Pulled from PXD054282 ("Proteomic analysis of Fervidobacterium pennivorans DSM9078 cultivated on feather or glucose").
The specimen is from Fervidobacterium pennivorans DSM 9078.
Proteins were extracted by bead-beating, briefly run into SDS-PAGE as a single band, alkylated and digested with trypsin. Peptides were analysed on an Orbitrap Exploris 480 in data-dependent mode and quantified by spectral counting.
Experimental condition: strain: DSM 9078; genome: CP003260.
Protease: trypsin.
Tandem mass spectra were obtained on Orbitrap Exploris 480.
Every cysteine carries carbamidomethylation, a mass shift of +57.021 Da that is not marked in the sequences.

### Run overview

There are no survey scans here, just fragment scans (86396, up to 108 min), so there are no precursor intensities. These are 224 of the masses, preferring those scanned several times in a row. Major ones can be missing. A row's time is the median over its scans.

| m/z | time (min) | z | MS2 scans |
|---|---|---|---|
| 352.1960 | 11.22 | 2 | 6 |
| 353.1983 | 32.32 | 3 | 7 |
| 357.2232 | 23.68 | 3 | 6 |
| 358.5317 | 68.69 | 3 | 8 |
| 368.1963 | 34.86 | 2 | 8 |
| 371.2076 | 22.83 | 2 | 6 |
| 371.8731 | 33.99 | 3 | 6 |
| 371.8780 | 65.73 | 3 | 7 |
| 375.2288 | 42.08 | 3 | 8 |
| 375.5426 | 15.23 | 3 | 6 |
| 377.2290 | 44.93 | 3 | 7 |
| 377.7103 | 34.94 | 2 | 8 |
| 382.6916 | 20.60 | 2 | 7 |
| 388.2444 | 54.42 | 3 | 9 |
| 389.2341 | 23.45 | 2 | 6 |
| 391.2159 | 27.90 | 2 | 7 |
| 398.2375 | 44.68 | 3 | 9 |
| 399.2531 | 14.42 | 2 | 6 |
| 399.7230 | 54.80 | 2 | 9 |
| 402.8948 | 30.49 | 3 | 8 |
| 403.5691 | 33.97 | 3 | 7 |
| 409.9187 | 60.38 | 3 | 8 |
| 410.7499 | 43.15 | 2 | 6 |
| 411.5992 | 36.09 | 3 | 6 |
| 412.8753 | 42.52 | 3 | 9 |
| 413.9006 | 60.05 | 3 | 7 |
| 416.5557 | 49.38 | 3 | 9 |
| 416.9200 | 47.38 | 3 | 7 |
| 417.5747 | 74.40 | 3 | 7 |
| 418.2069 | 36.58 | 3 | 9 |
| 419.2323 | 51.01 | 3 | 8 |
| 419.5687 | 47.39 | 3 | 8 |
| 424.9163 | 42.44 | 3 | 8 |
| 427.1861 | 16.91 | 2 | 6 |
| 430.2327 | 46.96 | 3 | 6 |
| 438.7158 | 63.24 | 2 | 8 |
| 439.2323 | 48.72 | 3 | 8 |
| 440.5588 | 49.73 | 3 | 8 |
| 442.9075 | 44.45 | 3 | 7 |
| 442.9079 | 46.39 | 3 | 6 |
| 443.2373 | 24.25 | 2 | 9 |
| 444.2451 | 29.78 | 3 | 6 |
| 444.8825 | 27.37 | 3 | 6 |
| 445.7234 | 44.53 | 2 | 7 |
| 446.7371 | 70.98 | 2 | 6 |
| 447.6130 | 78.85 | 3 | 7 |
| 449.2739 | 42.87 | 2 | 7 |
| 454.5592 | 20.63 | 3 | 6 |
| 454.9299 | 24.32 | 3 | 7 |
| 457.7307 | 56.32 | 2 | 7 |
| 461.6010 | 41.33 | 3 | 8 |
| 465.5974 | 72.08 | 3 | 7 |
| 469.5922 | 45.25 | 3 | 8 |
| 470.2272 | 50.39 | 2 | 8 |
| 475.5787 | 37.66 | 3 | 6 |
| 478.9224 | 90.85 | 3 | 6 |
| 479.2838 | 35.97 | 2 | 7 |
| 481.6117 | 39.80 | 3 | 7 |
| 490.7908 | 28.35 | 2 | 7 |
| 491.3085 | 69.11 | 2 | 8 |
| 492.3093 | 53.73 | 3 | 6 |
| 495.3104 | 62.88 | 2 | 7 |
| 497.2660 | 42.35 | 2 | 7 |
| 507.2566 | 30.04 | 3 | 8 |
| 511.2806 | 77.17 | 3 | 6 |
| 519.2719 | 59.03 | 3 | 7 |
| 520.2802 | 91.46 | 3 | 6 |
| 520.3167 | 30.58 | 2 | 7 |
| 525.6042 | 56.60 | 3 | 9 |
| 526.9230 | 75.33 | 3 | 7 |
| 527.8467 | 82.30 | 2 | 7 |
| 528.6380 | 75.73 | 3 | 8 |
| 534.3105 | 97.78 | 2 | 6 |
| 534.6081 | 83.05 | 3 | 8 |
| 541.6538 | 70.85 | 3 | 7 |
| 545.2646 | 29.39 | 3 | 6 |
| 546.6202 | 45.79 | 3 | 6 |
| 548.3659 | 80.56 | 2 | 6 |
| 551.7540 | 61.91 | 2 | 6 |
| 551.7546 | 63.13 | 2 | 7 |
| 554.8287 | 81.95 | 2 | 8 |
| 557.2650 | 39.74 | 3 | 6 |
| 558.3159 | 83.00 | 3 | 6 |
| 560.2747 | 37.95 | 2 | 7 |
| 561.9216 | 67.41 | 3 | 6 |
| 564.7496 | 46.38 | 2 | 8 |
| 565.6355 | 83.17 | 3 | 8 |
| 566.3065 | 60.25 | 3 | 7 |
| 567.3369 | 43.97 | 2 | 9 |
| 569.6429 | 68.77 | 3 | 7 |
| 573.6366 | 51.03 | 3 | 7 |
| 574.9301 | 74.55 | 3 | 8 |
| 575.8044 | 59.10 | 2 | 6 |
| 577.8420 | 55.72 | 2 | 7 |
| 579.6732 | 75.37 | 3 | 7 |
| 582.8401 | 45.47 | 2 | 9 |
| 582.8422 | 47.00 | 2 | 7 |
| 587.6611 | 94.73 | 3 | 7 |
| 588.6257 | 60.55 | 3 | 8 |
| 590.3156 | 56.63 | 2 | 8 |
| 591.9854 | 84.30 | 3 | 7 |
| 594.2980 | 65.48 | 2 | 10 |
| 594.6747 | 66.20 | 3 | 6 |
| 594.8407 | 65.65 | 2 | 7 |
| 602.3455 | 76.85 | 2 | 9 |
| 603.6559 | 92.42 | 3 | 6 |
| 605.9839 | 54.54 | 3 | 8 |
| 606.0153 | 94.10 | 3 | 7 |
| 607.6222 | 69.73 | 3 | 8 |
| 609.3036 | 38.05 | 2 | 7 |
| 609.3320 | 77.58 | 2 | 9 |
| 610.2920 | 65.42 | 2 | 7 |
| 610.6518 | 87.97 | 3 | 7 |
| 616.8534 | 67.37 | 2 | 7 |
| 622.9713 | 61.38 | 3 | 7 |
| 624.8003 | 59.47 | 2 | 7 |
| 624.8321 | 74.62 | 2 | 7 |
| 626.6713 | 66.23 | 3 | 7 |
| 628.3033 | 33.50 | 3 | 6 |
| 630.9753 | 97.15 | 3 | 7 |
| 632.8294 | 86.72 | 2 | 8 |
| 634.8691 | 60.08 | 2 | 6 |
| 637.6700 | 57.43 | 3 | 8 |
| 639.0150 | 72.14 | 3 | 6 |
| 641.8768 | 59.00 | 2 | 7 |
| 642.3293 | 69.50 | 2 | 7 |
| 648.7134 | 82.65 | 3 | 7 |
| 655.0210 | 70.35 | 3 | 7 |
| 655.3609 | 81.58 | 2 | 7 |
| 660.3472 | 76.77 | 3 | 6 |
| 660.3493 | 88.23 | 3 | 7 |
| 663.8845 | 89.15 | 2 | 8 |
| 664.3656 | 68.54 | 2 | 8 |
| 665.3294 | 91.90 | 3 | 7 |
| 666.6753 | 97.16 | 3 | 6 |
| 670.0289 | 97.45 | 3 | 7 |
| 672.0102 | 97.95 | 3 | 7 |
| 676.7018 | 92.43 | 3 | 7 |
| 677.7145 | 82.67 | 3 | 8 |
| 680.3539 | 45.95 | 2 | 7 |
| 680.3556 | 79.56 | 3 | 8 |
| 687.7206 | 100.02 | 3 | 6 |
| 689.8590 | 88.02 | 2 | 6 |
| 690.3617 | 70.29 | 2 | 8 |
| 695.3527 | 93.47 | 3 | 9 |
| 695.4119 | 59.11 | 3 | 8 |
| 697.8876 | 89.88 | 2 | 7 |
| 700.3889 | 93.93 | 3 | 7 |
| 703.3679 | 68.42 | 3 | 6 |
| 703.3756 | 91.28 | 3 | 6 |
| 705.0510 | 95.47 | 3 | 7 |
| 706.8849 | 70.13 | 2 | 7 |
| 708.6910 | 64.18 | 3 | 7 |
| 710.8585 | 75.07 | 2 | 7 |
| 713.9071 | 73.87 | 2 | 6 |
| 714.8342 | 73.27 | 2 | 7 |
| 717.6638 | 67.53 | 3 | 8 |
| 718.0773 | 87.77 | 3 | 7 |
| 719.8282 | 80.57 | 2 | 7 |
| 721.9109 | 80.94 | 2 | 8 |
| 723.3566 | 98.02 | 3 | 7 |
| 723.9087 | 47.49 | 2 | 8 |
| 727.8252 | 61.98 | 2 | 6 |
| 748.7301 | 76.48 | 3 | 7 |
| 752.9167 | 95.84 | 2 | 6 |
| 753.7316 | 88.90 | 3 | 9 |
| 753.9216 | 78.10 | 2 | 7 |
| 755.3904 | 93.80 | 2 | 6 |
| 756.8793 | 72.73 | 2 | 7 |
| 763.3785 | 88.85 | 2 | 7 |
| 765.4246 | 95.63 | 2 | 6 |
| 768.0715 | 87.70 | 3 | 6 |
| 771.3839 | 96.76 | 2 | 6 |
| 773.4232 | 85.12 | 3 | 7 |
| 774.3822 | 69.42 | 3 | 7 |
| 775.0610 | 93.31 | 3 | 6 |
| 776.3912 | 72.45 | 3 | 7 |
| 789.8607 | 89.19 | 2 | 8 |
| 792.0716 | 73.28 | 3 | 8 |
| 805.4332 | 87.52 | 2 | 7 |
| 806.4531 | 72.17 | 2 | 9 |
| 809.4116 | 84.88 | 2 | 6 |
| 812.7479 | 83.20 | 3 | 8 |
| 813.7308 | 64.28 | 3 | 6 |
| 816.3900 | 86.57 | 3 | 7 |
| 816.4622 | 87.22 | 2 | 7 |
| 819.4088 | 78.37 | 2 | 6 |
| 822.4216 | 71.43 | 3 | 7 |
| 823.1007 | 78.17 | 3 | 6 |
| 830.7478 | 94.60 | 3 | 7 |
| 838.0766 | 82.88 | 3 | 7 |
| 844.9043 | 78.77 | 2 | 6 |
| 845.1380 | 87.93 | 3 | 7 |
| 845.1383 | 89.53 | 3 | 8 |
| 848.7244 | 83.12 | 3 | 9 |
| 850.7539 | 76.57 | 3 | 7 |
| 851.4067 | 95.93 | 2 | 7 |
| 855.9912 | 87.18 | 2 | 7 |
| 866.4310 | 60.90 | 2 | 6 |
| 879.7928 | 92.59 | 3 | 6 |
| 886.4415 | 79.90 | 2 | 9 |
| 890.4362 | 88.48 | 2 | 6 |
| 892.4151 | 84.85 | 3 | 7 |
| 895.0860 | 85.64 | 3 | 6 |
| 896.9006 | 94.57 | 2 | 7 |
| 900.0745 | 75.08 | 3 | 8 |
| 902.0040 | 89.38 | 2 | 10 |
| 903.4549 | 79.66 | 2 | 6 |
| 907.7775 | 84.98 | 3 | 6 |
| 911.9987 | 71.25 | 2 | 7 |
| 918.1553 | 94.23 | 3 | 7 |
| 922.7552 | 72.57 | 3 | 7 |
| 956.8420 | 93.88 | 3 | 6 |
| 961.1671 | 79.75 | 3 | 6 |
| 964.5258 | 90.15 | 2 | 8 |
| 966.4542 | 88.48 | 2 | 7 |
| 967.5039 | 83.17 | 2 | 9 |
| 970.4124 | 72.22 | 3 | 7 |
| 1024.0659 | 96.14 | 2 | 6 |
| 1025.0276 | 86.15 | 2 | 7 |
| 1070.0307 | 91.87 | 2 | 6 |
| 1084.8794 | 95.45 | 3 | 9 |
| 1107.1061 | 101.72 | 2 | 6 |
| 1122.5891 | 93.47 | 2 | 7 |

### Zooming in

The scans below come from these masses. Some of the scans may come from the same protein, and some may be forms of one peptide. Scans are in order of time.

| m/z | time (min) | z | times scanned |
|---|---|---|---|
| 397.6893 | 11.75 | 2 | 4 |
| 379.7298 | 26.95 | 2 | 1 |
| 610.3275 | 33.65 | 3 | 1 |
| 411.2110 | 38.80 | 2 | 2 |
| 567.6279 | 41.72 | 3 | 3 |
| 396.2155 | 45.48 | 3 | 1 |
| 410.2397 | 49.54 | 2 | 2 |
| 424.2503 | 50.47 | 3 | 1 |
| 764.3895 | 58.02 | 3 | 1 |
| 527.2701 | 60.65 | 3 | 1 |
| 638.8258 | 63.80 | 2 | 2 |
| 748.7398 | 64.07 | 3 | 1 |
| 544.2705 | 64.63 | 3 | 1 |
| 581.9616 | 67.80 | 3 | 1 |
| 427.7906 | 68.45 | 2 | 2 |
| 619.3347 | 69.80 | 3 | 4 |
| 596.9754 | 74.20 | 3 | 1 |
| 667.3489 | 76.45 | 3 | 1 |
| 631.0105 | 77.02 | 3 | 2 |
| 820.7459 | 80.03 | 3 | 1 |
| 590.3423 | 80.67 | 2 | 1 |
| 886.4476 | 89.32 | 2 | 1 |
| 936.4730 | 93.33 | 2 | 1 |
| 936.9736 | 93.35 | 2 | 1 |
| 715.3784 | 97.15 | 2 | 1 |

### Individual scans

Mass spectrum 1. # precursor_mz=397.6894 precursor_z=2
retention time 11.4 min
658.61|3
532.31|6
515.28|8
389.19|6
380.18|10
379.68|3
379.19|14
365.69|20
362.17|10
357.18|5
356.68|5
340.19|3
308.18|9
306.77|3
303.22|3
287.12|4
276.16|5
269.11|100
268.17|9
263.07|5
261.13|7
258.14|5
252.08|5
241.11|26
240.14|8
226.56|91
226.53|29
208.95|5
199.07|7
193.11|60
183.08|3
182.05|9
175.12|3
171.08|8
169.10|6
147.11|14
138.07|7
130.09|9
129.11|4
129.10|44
Hits: unidentified

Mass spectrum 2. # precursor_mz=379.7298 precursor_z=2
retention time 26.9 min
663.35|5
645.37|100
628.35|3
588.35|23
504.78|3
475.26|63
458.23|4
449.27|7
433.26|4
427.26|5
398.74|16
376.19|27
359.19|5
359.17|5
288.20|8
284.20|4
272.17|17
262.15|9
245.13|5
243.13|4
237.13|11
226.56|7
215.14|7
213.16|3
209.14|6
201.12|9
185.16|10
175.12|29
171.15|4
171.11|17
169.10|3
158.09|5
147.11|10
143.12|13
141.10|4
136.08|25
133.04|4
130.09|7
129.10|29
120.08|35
Hits:
1. LGIVNSR - very high, 99%
Annotated peaks:
- y6, 645.37
- y4, 475.26
- y1, 175.12
- y3, 376.19
- y5, 588.35
- b2, 171.11
- a2, 143.12
- int(IV-CO), 185.16
- y2, 262.15
- y1-NH3, 158.09
- y3-NH3, 359.17
- y2-NH3, 245.13
- y4-NH3, 458.23
- b3, 284.20
- y6-NH3, 628.35
- int(IV), 213.16

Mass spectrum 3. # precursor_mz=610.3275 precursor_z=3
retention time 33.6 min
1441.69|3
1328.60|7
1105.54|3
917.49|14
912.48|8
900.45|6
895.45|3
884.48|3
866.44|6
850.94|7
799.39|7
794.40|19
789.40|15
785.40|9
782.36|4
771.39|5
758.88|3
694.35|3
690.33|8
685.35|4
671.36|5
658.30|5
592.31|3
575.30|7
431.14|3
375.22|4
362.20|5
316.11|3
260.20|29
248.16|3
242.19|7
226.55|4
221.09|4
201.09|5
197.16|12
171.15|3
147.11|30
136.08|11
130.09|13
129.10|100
Hits:
1. KIAEENNIKVDAEDIK - very high, 99%
Annotated peaks:
- y1-H2O, 129.10
- y1, 147.11
- y2, 260.20
- y14(2+), 794.40
- y7, 789.40
- y8, 917.49
- y1-NH3, 130.09
- b14(2+), 785.40
- b8, 912.48
- y6, 690.33
- b7, 799.39
- b2, 242.19
- y15(2+), 850.94
- y5, 575.30
- y7-H2O, 771.39
- int(AE), 201.09
- b7-NH3, 782.36
- b6, 685.35
- y3, 375.22
- b8-NH3, 895.45
- int(DAE), 316.11
- int(DAED), 431.14
- y12(2+), 694.35
- y13(2+), 758.88

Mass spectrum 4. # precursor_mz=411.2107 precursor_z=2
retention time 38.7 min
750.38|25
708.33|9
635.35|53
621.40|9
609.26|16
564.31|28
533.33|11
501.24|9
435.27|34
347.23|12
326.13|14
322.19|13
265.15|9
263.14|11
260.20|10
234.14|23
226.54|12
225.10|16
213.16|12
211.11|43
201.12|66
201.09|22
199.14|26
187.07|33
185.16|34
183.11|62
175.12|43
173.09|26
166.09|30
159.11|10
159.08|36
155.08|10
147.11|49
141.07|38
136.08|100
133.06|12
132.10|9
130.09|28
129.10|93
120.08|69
Hits:
1. ADAELFR - very high, 99%
Annotated peaks:
- immonium F, 120.08
- y5, 635.35
- y1, 175.12
- a2, 159.08
- y3, 435.27
- b2, 187.07
- y4, 564.31
- y6, 750.38
- y2, 322.19

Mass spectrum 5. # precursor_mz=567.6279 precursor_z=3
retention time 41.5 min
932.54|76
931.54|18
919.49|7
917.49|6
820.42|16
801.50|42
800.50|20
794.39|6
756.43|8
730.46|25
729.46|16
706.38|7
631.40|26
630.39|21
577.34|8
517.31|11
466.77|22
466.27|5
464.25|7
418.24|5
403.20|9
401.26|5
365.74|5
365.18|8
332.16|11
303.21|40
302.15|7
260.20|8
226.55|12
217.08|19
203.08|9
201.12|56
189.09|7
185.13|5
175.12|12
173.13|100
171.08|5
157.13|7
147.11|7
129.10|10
Against scan 3, this peptide measures about 128.10 Da lighter. Recurring here: scan 3's y1, y2, y8 and y14(2+).
Hits:
1. IAEENNIKVDAEDIK - high, 90%
Annotated peaks:
- y1-H2O, 129.10
- y2, 260.20
- y1, 147.11
- a2, 157.13
- y14(2+), 794.39
- y8, 917.49
- b2, 185.13
Likely interfering peptide: TDVNELVM[+15.9949]AK, charge 2, m/z 568.29; its peaks: b2 217.08, y3 365.18, y4 464.25, y5 577.34, y6 706.38, y7 820.42

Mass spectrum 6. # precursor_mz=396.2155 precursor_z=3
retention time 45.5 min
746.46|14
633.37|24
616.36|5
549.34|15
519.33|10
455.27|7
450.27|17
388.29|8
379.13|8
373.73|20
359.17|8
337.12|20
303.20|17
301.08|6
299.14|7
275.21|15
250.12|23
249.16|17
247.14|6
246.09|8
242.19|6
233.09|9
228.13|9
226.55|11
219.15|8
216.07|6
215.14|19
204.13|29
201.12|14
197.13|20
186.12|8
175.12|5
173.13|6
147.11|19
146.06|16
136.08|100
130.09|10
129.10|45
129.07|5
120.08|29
Hits:
1. NYYLNMIKK - very high, 99%
Annotated peaks:
- immonium Y, 136.08
- y1-H2O, 129.10
- y5, 633.37
- a2, 250.12
- y6(2+), 373.73
- y1, 147.11
- y2, 275.21
- y6, 746.46
- y1-NH3, 130.09
- y4, 519.33
- int(LN), 228.13
- y3, 388.29
- int(LNM), 359.17
- int(NM), 246.09
- y7(2+), 455.27
- int(IK), 242.19

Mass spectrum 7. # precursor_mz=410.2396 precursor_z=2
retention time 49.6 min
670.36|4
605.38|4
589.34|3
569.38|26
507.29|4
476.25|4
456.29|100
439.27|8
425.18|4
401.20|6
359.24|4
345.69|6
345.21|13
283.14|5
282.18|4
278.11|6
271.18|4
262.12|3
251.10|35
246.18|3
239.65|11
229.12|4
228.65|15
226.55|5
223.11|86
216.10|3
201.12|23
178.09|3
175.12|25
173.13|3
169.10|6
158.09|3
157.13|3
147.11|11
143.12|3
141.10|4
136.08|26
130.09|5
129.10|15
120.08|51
Hits:
1. SYIPALR - low, 60%
Annotated peaks:
- y4, 456.29
- a2, 223.11
- b2, 251.10
- immonium Y, 136.08
- y5, 569.38
- y1, 175.12
- y4(2+), 228.65
- y4-NH3, 439.27
- int(PA), 169.10
- y3, 359.24
- int(IPA), 282.18
- int(PA-CO), 141.10
- y2-NH3, 271.18
- y1-NH3, 158.09

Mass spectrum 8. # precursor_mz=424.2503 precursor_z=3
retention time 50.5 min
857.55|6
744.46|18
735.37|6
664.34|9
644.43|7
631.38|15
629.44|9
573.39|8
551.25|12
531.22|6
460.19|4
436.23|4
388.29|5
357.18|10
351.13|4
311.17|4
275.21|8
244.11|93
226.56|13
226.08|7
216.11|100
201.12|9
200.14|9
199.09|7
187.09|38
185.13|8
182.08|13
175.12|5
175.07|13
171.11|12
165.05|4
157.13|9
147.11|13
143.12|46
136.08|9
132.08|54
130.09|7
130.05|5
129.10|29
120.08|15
Hits:
1. AVENIIENLKK - very high, 99%
Annotated peaks:
- a2, 143.12
- y1-H2O, 129.10
- y6, 744.46
- y5, 631.38
- y1, 147.11
- b2, 171.11
- int(ENI), 357.18
- y2, 275.21
- y1-NH3, 130.09
- y7, 857.55
- y3, 388.29

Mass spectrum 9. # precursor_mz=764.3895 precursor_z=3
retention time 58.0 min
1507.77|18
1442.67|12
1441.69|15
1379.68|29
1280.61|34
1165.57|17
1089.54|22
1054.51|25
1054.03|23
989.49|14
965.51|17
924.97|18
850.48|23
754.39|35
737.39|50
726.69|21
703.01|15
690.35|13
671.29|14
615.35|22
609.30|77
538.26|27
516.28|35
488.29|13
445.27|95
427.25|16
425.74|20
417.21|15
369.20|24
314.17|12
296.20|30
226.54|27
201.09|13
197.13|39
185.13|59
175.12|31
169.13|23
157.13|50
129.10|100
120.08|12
Relative to scan 5, this peptide measures about 590.28 Da heavier. The peaks in common include scan 5's b2. Moved by the same mass, divided by the ion's charge: scan 5's y1 to 737.39 (y6 here), y2 to 850.48 (y7 here), y8 to 1507.77 (y13 here), y14(2+) to 1089.54 (y19(2+) here).
Hits:
1. IAEENNIKVDAEDIKAYAER - very high, 99%
Annotated peaks:
- y5, 609.30
- b2, 185.13
- a2, 157.13
- y6, 737.39
- y13(2+), 754.39
- y11, 1280.61
- y1, 175.12
- y12, 1379.68
- y4, 538.26
- y6(2+), 369.20
- y18(2+), 1054.03
- y7, 850.48
- y19(2+), 1089.54
- y19(3+), 726.69
- y7(2+), 425.74
- y16(2+), 924.97
- y13, 1507.77
- y8, 965.51
- y10, 1165.57
- y18(3+), 703.01
- b13, 1441.69
- b6, 671.29
- y17(2+), 989.49
- int(AE), 201.09
- y12(2+), 690.35
- b3, 314.17

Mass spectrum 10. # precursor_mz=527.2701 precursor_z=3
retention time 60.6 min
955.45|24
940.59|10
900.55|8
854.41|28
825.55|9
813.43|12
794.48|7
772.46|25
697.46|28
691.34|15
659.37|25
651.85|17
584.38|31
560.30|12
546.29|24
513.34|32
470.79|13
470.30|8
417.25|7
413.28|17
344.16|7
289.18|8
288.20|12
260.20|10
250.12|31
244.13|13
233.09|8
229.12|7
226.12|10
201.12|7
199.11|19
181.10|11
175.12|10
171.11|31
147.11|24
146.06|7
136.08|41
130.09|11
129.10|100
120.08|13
Hits:
1. NYGSEEKLIEELR - very high, 99%
Annotated peaks:
- immonium Y, 136.08
- a2, 250.12
- y5, 659.37
- y6, 772.46
- y4, 546.29
- y11(2+), 651.85
- y2, 288.20
- y1, 175.12
- y7, 900.55
- y3, 417.25

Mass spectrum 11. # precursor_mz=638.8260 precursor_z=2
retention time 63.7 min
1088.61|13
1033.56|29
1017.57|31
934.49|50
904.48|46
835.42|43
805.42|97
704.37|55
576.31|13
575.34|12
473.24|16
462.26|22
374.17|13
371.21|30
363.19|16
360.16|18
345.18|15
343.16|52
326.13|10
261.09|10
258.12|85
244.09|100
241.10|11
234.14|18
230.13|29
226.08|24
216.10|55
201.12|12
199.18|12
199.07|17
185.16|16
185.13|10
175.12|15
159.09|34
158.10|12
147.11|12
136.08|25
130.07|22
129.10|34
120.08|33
Hits:
1. NEVVMEIVESK - very high, 99%
Annotated peaks:
- b2, 244.09
- a2, 216.10
- b3, 343.16
- y8, 934.49
- y7, 835.42
- y1-H2O, 129.10
- y9, 1033.56
- b2-H2O, 226.08
- y4, 462.26
- y2, 234.14
- int(VME), 360.16
- y3, 363.19
- int(VMEI), 473.24
- y3-H2O, 345.18
- int(MEI), 374.17
- y1, 147.11
- y5, 575.34
- int(ME), 261.09
- b3-NH3, 326.13

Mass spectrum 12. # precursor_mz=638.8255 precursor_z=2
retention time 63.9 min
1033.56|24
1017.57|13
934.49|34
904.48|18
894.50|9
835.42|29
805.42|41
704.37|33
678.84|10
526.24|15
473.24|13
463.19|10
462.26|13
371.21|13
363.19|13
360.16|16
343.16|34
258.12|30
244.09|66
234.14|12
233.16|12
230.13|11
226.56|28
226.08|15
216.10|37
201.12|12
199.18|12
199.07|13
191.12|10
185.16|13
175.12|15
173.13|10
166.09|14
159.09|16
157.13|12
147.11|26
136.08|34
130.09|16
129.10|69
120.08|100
The same precursor as scan 11 and at about the same time. Shared peaks include that scan's b3, y1, y2, y3, y4, y7, y8 and y9.
Hits:
1. NEVVMEIVESK - very high, 99%
Annotated peaks:
- y1-H2O, 129.10
- b2, 244.09
- a2, 216.10
- b3, 343.16
- y8, 934.49
- y7, 835.42
- y1, 147.11
- y9, 1033.56
- y1-NH3, 130.09
- int(VME), 360.16
- b2-H2O, 226.08
- y3, 363.19
- y4, 462.26
- int(VMEI), 473.24
- y2, 234.14

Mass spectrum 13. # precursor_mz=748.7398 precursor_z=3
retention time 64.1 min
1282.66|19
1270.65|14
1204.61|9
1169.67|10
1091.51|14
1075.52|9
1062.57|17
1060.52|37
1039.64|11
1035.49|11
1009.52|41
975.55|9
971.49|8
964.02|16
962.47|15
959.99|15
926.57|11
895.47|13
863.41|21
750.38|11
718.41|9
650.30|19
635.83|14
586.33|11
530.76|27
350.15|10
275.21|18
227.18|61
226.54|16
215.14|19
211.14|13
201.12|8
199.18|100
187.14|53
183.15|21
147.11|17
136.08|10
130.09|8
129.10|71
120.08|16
Hits: unidentified

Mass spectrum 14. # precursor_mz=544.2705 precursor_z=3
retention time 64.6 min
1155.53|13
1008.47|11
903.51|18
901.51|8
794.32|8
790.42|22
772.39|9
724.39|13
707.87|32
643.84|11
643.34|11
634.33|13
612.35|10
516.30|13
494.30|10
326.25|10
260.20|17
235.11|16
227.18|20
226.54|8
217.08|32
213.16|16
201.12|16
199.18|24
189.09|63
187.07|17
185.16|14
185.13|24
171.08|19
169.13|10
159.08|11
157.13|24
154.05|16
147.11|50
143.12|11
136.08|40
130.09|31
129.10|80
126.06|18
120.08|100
Hits:
1. SEEYREITESFLK - very high, 99%
Annotated peaks:
- immonium F, 120.08
- y1-H2O, 129.10
- a2, 189.09
- y1, 147.11
- immonium Y, 136.08
- y11(2+), 707.87
- b2, 217.08
- y1-NH3, 130.09
- y2, 260.20
- int(SF), 235.11
- y6, 724.39
- y10-H2O(2+), 634.33
- y10(2+) isotope, 643.84
- b8, 1008.47
- y10(2+), 643.34
- y4, 494.30
- y12(2+), 772.39

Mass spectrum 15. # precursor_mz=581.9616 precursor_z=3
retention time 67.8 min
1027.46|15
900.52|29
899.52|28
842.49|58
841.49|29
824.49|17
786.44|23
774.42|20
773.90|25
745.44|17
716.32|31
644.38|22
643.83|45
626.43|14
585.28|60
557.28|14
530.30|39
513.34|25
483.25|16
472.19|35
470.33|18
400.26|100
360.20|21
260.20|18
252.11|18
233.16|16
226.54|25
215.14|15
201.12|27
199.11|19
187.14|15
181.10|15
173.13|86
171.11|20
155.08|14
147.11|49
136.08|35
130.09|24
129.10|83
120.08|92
Hits:
1. HNGYLMEGDTLLPGVK - very high, 99%
Annotated peaks:
- y4, 400.26
- y1-H2O, 129.10
- b5, 585.28
- y8, 842.49
- y1, 147.11
- b4, 472.19
- immonium Y, 136.08
- b6, 716.32
- y9 isotope, 900.52
- y9, 899.52
- y5, 513.34
- y1-NH3, 130.09
- b2, 252.11
- y8-H2O, 824.49
- y6, 626.43
- a5, 557.28
Likely interfering peptide: KITESINIPTIGIGAGR, charge 3, m/z 580.67; its peaks: y4 360.20, y6 530.30, b7 786.44, y9 841.49

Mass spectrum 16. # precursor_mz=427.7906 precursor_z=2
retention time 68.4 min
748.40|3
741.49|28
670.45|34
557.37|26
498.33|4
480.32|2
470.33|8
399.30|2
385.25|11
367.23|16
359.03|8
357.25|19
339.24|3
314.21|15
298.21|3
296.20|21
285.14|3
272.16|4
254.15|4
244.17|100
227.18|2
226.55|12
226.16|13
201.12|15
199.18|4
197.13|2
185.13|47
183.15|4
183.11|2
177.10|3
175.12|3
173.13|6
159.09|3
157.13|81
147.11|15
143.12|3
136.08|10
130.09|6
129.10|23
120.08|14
Hits:
1. LALSILPK - very high, 99%
Annotated peaks:
- y2, 244.17
- a2, 157.13
- b2, 185.13
- y6, 670.45
- y7, 741.49
- y5, 557.37
- y1-H2O, 129.10
- int(LSI-H2O), 296.20
- y3, 357.25
- b4-H2O, 367.23
- int(LS), 201.12
- int(LSI), 314.21
- y1, 147.11
- y2-H2O, 226.16
- b4, 385.25
- y4, 470.33
- y1-NH3, 130.09
- int(LS-CO), 173.13
- int(ALS), 272.16
- int(IL-CO), 199.18
- int(ALS-H2O), 254.15
- b5, 498.33
- y3-H2O, 339.24
- b3, 298.21
- b5-H2O, 480.32
- int(IL), 227.18
- int(LS-H2O), 183.11

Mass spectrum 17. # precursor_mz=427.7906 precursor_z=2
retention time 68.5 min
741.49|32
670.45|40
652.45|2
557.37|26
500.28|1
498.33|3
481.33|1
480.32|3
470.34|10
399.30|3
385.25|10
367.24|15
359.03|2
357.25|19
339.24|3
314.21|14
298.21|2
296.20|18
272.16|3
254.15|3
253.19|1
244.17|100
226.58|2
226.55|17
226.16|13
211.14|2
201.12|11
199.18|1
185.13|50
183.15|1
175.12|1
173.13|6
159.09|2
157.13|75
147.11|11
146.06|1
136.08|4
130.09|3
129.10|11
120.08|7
The same precursor as scan 16 and at about the same time. Recurring here: scan 16's b5, y1, y2, y3, y4, y5, y6 and y7.
Hits:
1. LALSILPK - very high, 99%
Annotated peaks:
- y2, 244.17
- a2, 157.13
- b2, 185.13
- y6, 670.45
- y7, 741.49
- y5, 557.37
- y3, 357.25
- int(LSI-H2O), 296.20
- b4-H2O, 367.24
- int(LSI), 314.21
- y2-H2O, 226.16
- y1, 147.11
- int(LS), 201.12
- y1-H2O, 129.10
- b4, 385.25
- y4, 470.34
- int(LS-CO), 173.13
- int(ALS), 272.16
- b5-H2O, 480.32
- b5, 498.33
- y1-NH3, 130.09
- y3-H2O, 339.24
- int(ALS-H2O), 254.15
- b3, 298.21
- y6-H2O, 652.45
- int(LP), 211.14
- int(LP-CO), 183.15

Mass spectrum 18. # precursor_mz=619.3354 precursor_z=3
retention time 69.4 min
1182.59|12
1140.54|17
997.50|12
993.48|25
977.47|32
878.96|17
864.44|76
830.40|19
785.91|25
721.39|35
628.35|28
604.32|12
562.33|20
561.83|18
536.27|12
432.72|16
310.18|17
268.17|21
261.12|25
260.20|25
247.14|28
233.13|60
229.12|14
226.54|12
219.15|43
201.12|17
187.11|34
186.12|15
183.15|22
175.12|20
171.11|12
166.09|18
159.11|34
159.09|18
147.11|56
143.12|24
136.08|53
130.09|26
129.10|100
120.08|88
Hits:
1. VSVEWGVSPDRAEAIIK - high, 90%
Annotated peaks:
- y1-H2O, 129.10
- y1, 147.11
- y13(2+), 721.39
- a2, 159.11
- b2, 187.11
- y12(2+), 628.35
- y1-NH3, 130.09
- y2, 260.20
- y14(2+), 785.91
- b3-H2O, 268.17
- immonium W, 159.09
- y16(2+), 878.96

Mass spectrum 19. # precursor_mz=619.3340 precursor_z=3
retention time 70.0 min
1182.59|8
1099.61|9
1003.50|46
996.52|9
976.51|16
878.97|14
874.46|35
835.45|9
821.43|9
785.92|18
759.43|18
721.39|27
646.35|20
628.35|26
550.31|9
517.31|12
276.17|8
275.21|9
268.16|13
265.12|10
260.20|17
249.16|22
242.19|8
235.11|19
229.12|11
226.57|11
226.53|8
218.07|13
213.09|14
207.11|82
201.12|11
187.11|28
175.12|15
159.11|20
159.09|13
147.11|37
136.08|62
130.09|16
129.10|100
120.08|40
The same precursor as scan 18. Shared peaks include scan 18's b2, y1, y2, y12(2+), y13(2+), y14(2+) and y16(2+).
Hits:
1. VSVEWGVSPDRAEAIIK - very high, 99%
Annotated peaks:
- y1-H2O, 129.10
- y1, 147.11
- b2, 187.11
- y13(2+), 721.39
- y12(2+), 628.35
- a2, 159.11
- y14(2+), 785.92
- y2, 260.20
- y1-NH3, 130.09
- y16(2+), 878.97
- immonium W, 159.09
- b3-H2O, 268.16
- y15(2+), 835.45
- y10, 1099.61
- y10(2+), 550.31
- y2-H2O, 242.19
Likely interfering peptide: SFEDLEQLTR, charge 2, m/z 619.31; its peaks: y1 175.12, y2 276.17, y4 517.31, y5 646.35, y6 759.43, y7 874.46, y8 1003.50

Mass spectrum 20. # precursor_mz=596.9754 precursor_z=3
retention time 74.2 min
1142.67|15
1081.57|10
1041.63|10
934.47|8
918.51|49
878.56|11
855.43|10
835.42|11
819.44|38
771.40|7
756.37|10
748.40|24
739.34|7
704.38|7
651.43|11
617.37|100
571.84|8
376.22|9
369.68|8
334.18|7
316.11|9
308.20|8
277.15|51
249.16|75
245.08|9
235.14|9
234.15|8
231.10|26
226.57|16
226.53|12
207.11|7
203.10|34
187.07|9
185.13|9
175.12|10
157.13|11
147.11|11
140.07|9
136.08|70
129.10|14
Compared with scan 11, the neutral mass is about 512.27 Da heavier. Recurring here: scan 11's y1, y2 and y7. Shifted by that mass: scan 11's b2 to 756.37 (b6 here), b3 to 855.43 (b7 here).
Hits:
1. QDIRNEVVMEIVESK - high, 90%
Annotated peaks:
- y1-H2O, 129.10
- y7, 835.42
- y1, 147.11
- b7, 855.43
- b6, 756.37
- y2, 234.15
- b6-H2O(2+), 369.68
- b6-NH3, 739.34
- y6, 704.38
Likely interfering peptide: IYVAMPPLYK, charge 2, m/z 597.83; its peaks: b2 277.15, b3 376.22, y5 617.37, y6 748.40, y7 819.44, y8 918.51, y9 1081.57

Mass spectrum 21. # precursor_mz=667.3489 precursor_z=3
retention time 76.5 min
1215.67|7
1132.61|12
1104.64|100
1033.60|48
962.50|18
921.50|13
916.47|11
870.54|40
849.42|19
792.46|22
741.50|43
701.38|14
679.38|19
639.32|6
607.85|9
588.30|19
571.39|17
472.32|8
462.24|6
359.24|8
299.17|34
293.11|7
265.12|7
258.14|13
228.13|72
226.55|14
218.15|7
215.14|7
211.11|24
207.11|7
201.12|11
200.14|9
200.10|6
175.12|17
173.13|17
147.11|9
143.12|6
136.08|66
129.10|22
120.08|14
Hits:
1. KDGSTVITNYELSNFLAK - high, 90%
Annotated peaks:
- immonium Y, 136.08
- y1-H2O, 129.10
- y7, 792.46
- b6, 588.30
- y6, 679.38
- immonium F, 120.08
- b7, 701.38
- y8, 921.50
- y2-NH3, 201.12
- b9, 916.47
- y1, 147.11
- y2-H2O, 200.14
- y2, 218.15
Likely interfering peptide: VQAYEGIVIAIR, charge 2, m/z 666.39; its peaks: y1 175.12, b2 228.13, b3 299.17, y3 359.24, b4 462.24, y4 472.32, y5 571.39, y7 741.50, y8 870.54, y9 1033.60, y10 1104.64

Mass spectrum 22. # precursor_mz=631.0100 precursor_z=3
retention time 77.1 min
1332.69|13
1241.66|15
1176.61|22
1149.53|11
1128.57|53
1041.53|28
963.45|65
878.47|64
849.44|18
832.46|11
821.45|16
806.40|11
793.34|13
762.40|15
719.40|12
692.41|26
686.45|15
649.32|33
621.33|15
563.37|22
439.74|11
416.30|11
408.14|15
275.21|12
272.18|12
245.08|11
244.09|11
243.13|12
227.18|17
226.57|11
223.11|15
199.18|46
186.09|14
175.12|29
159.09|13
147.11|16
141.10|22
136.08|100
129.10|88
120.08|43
Hits:
1. LLNAFGVSEQLSELDKK - high, 90%
Annotated peaks:
- y1-H2O, 129.10
- a2, 199.18
- immonium F, 120.08
- b10-H2O, 1041.53
- y10, 1176.61
- b2, 227.18
- y1, 147.11
- b12-H2O, 1241.66
- y12, 1332.69
- y2, 275.21
- y6, 719.40
Likely interfering peptide: KYDEIISYGEEFLKR, charge 3, m/z 630.66; its peaks: y1 175.12, y3 416.30, y4 563.37, b5 649.32, y5 692.41, b6 762.40, y6 821.45, b7 849.44, y7 878.47, y9 1128.57

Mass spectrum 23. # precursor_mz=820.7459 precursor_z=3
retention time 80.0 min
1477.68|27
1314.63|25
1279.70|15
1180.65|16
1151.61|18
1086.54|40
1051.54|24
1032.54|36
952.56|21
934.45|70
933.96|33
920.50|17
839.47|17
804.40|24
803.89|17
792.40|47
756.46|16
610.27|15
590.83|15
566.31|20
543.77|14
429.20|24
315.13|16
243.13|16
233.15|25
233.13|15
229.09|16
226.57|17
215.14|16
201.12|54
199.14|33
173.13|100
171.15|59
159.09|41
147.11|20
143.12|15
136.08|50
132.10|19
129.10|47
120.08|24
Hits:
1. SIIEGEQIIYGGNPCGFVLEHK - low, 60%
Annotated peaks:
- a2, 173.13
- b2, 201.12
- immonium Y, 136.08
- y1-H2O, 129.10
- y9, 1086.54
- y13, 1477.68
- y12, 1314.63
- int(IEGE), 429.20
- immonium F, 120.08
- y1, 147.11
- int(GEQ), 315.13
- int(GGN), 229.09
- y9(2+), 543.77

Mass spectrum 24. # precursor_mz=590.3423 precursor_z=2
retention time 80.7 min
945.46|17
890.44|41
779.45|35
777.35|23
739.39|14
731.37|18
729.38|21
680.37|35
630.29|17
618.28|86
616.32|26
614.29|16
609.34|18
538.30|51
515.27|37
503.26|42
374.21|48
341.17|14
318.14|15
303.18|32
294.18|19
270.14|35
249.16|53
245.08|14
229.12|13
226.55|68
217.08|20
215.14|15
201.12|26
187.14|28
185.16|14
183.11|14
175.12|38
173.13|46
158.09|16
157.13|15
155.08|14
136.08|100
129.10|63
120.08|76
Hits:
1. LSSIVAAPFFK - very high, 99%
Annotated peaks:
- immonium F, 120.08
- y1-H2O, 129.10
- y4, 538.30
- a2, 173.13
- y6, 680.37
- y7, 779.45
- b3-H2O, 270.14
- b2, 201.12
- y2, 294.18
- y5, 609.34
- b2-H2O, 183.11

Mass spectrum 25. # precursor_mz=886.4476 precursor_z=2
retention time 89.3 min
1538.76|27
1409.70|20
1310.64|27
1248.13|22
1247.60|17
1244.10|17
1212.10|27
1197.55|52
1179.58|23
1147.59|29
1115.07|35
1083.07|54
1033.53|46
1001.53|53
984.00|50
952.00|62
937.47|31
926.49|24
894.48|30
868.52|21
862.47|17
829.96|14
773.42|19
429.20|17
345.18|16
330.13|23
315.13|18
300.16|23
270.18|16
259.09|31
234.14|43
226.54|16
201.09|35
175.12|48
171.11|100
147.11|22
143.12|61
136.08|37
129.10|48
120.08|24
Hits:
1. [-17.0265]-QDIRNEVVMEIVESK - very high, 99%
Annotated peaks:
- b10, 1197.55
- y1-H2O, 129.10
- y2, 234.14
- b8, 937.47
- b11, 1310.64
- b13, 1538.76
- y1, 147.11
- b12, 1409.70
- y13(2+), 773.42
- y3-H2O, 345.18

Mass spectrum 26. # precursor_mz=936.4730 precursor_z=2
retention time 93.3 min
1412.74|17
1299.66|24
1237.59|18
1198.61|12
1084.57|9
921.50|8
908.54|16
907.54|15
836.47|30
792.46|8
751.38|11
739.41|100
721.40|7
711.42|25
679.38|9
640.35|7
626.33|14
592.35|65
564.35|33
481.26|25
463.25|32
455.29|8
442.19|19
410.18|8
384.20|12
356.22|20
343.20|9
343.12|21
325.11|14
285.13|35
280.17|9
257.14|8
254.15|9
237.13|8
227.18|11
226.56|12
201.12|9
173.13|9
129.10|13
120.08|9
Relative to scan 21, the neutral mass is about 128.09 Da lighter. Shared peaks include scan 21's y6, y7 and y8.
Hits:
1. DGSTVITNYELSNFLAK - very high, 99%
Annotated peaks:
- y5, 592.35
- y11, 1299.66
- b4-H2O, 343.12
- b5-H2O, 442.19
- y12, 1412.74
- y1-H2O, 129.10
- y10, 1198.61
- y2-NH3, 201.12
- y9, 1084.57
- y6, 679.38
- immonium F, 120.08
- y8, 921.50
- y7, 792.46

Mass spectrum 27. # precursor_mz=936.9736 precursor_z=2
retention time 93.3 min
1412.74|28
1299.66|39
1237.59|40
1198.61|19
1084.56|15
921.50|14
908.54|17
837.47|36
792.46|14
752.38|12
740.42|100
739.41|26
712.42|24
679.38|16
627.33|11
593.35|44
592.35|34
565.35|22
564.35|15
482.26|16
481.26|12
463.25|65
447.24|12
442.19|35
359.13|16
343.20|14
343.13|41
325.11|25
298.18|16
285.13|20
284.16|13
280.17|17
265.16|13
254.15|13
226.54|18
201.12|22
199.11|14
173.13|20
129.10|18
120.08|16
Hits:
1. DGSTVITNYELSNFLAK with an M+1 precursor - very high, 99%
Annotated peaks:
- y5 isotope, 593.35
- b4-H2O, 343.13
- y11, 1299.66
- b5-H2O, 442.19
- y5, 592.35
- y12, 1412.74
- y2-NH3, 201.12
- y10, 1198.61
- y1-H2O, 129.10
- immonium F, 120.08
- y6, 679.38
- y9, 1084.56
- y8, 921.50
- y7, 792.46

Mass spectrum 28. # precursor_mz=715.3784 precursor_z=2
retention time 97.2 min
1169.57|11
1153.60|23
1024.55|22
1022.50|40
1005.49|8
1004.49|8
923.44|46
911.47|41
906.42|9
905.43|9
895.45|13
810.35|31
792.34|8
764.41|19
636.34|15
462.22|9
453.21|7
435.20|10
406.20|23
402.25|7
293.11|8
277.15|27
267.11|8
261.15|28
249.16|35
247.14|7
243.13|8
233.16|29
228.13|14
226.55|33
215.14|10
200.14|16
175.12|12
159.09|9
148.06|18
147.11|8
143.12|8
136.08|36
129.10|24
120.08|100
Hits:
1. LYEIFQSFGLGR - very high, 99%
Annotated peaks:
- immonium F, 120.08
- y8, 911.47
- immonium Y, 136.08
- a2, 249.16
- b2, 277.15
- y10, 1153.60
- b3, 406.20
- y9, 1024.55
- y7, 764.41
- y6, 636.34
- int(GLG), 228.13
- y1, 175.12
- int(EI-CO), 215.14
- int(YE), 293.11
- int(EI), 243.13
- y4, 402.25

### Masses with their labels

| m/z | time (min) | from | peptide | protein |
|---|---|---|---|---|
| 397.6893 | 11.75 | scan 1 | not assigned | - |
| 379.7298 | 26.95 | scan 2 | LGIVNSR | Cell division protein FtsI/penicillin-binding protein 2 (H9UF12) |
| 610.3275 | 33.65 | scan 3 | KIAEENNIKVDAEDIK | Trigger factor (H9UD67) |
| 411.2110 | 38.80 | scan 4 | ADAELFR | UPF0173 metal-dependent hydrolase Ferpe_0719 (H9UBE8) |
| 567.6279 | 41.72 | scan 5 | IAEENNIKVDAEDIK | Trigger factor (H9UD67) |
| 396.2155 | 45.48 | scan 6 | NYYLNMIKK | Trigger factor (H9UD67) |
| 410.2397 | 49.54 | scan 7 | SYIPALR (uncertain) | Cell division protein FtsI/penicillin-binding protein 2 (H9UF12), if the peptide is right |
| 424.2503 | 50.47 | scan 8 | AVENIIENLKK | Trigger factor (H9UD67) |
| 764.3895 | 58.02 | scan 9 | IAEENNIKVDAEDIKAYAER | Trigger factor (H9UD67) |
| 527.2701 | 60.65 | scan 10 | NYGSEEKLIEELR | Trigger factor (H9UD67) |
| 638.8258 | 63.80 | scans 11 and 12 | NEVVMEIVESK | Trigger factor (H9UD67) |
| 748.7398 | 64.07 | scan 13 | not assigned | - |
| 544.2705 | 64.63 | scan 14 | SEEYREITESFLK | FCP1 homology domain-containing protein (H9UEG9) |
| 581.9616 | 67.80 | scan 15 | HNGYLMEGDTLLPGVK | FCP1 homology domain-containing protein (H9UEG9) |
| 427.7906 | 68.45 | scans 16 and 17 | LALSILPK | FCP1 homology domain-containing protein (H9UEG9) |
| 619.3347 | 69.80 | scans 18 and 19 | VSVEWGVSPDRAEAIIK | Trigger factor (H9UD67) |
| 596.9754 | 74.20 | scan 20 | QDIRNEVVMEIVESK | Trigger factor (H9UD67) |
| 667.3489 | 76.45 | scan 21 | KDGSTVITNYELSNFLAK | UPF0173 metal-dependent hydrolase Ferpe_0719 (H9UBE8) |
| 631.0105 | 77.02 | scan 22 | LLNAFGVSEQLSELDKK | Cell division protein FtsI/penicillin-binding protein 2 (H9UF12) |
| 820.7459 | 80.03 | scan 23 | SIIEGEQIIYGGNPCGFVLEHK (uncertain) | UPF0173 metal-dependent hydrolase Ferpe_0719 (H9UBE8), if the peptide is right |
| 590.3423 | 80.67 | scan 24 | LSSIVAAPFFK | Cell division protein FtsI/penicillin-binding protein 2 (H9UF12) |
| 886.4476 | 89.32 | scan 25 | [-17.0265]-QDIRNEVVMEIVESK | Trigger factor (H9UD67) |
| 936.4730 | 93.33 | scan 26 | DGSTVITNYELSNFLAK | UPF0173 metal-dependent hydrolase Ferpe_0719 (H9UBE8) |
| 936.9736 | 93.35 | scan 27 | DGSTVITNYELSNFLAK with an M+1 precursor | UPF0173 metal-dependent hydrolase Ferpe_0719 (H9UBE8) |
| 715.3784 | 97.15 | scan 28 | LYEIFQSFGLGR | Cell division protein FtsI/penicillin-binding protein 2 (H9UF12) |

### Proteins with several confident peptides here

- Scans 2, 22, 24 and 28: 4 peptides of Cell division protein FtsI/penicillin-binding protein 2 (Ferpe_2059, H9UF12). These scans cover residues 89-105, 110-116, 342-353 and 498-508 of its 596 residues. Scan 7 may belong here too.
- Scans 3, 5, 6, 8, 9, 10, 11, 12, 18, 19, 20 and 25: 9 peptides of Trigger factor (Ferpe_1386, H9UD67). These scans cover residues 320-330, 340-361, 367-404 and 407-421 of its 443 residues.
- Scans 4, 21, 26 and 27: 3 peptides of UPF0173 metal-dependent hydrolase Ferpe_0719 (Ferpe_0719, H9UBE8). These scans cover residues 63-80 and 199-205 of its 226 residues. Scan 23 may belong here too.
- Scans 14, 15, 16 and 17: 3 peptides of FCP1 homology domain-containing protein (Ferpe_1862, H9UEG9). These scans cover residues 5-12, 25-40 and 59-71 of its 124 residues.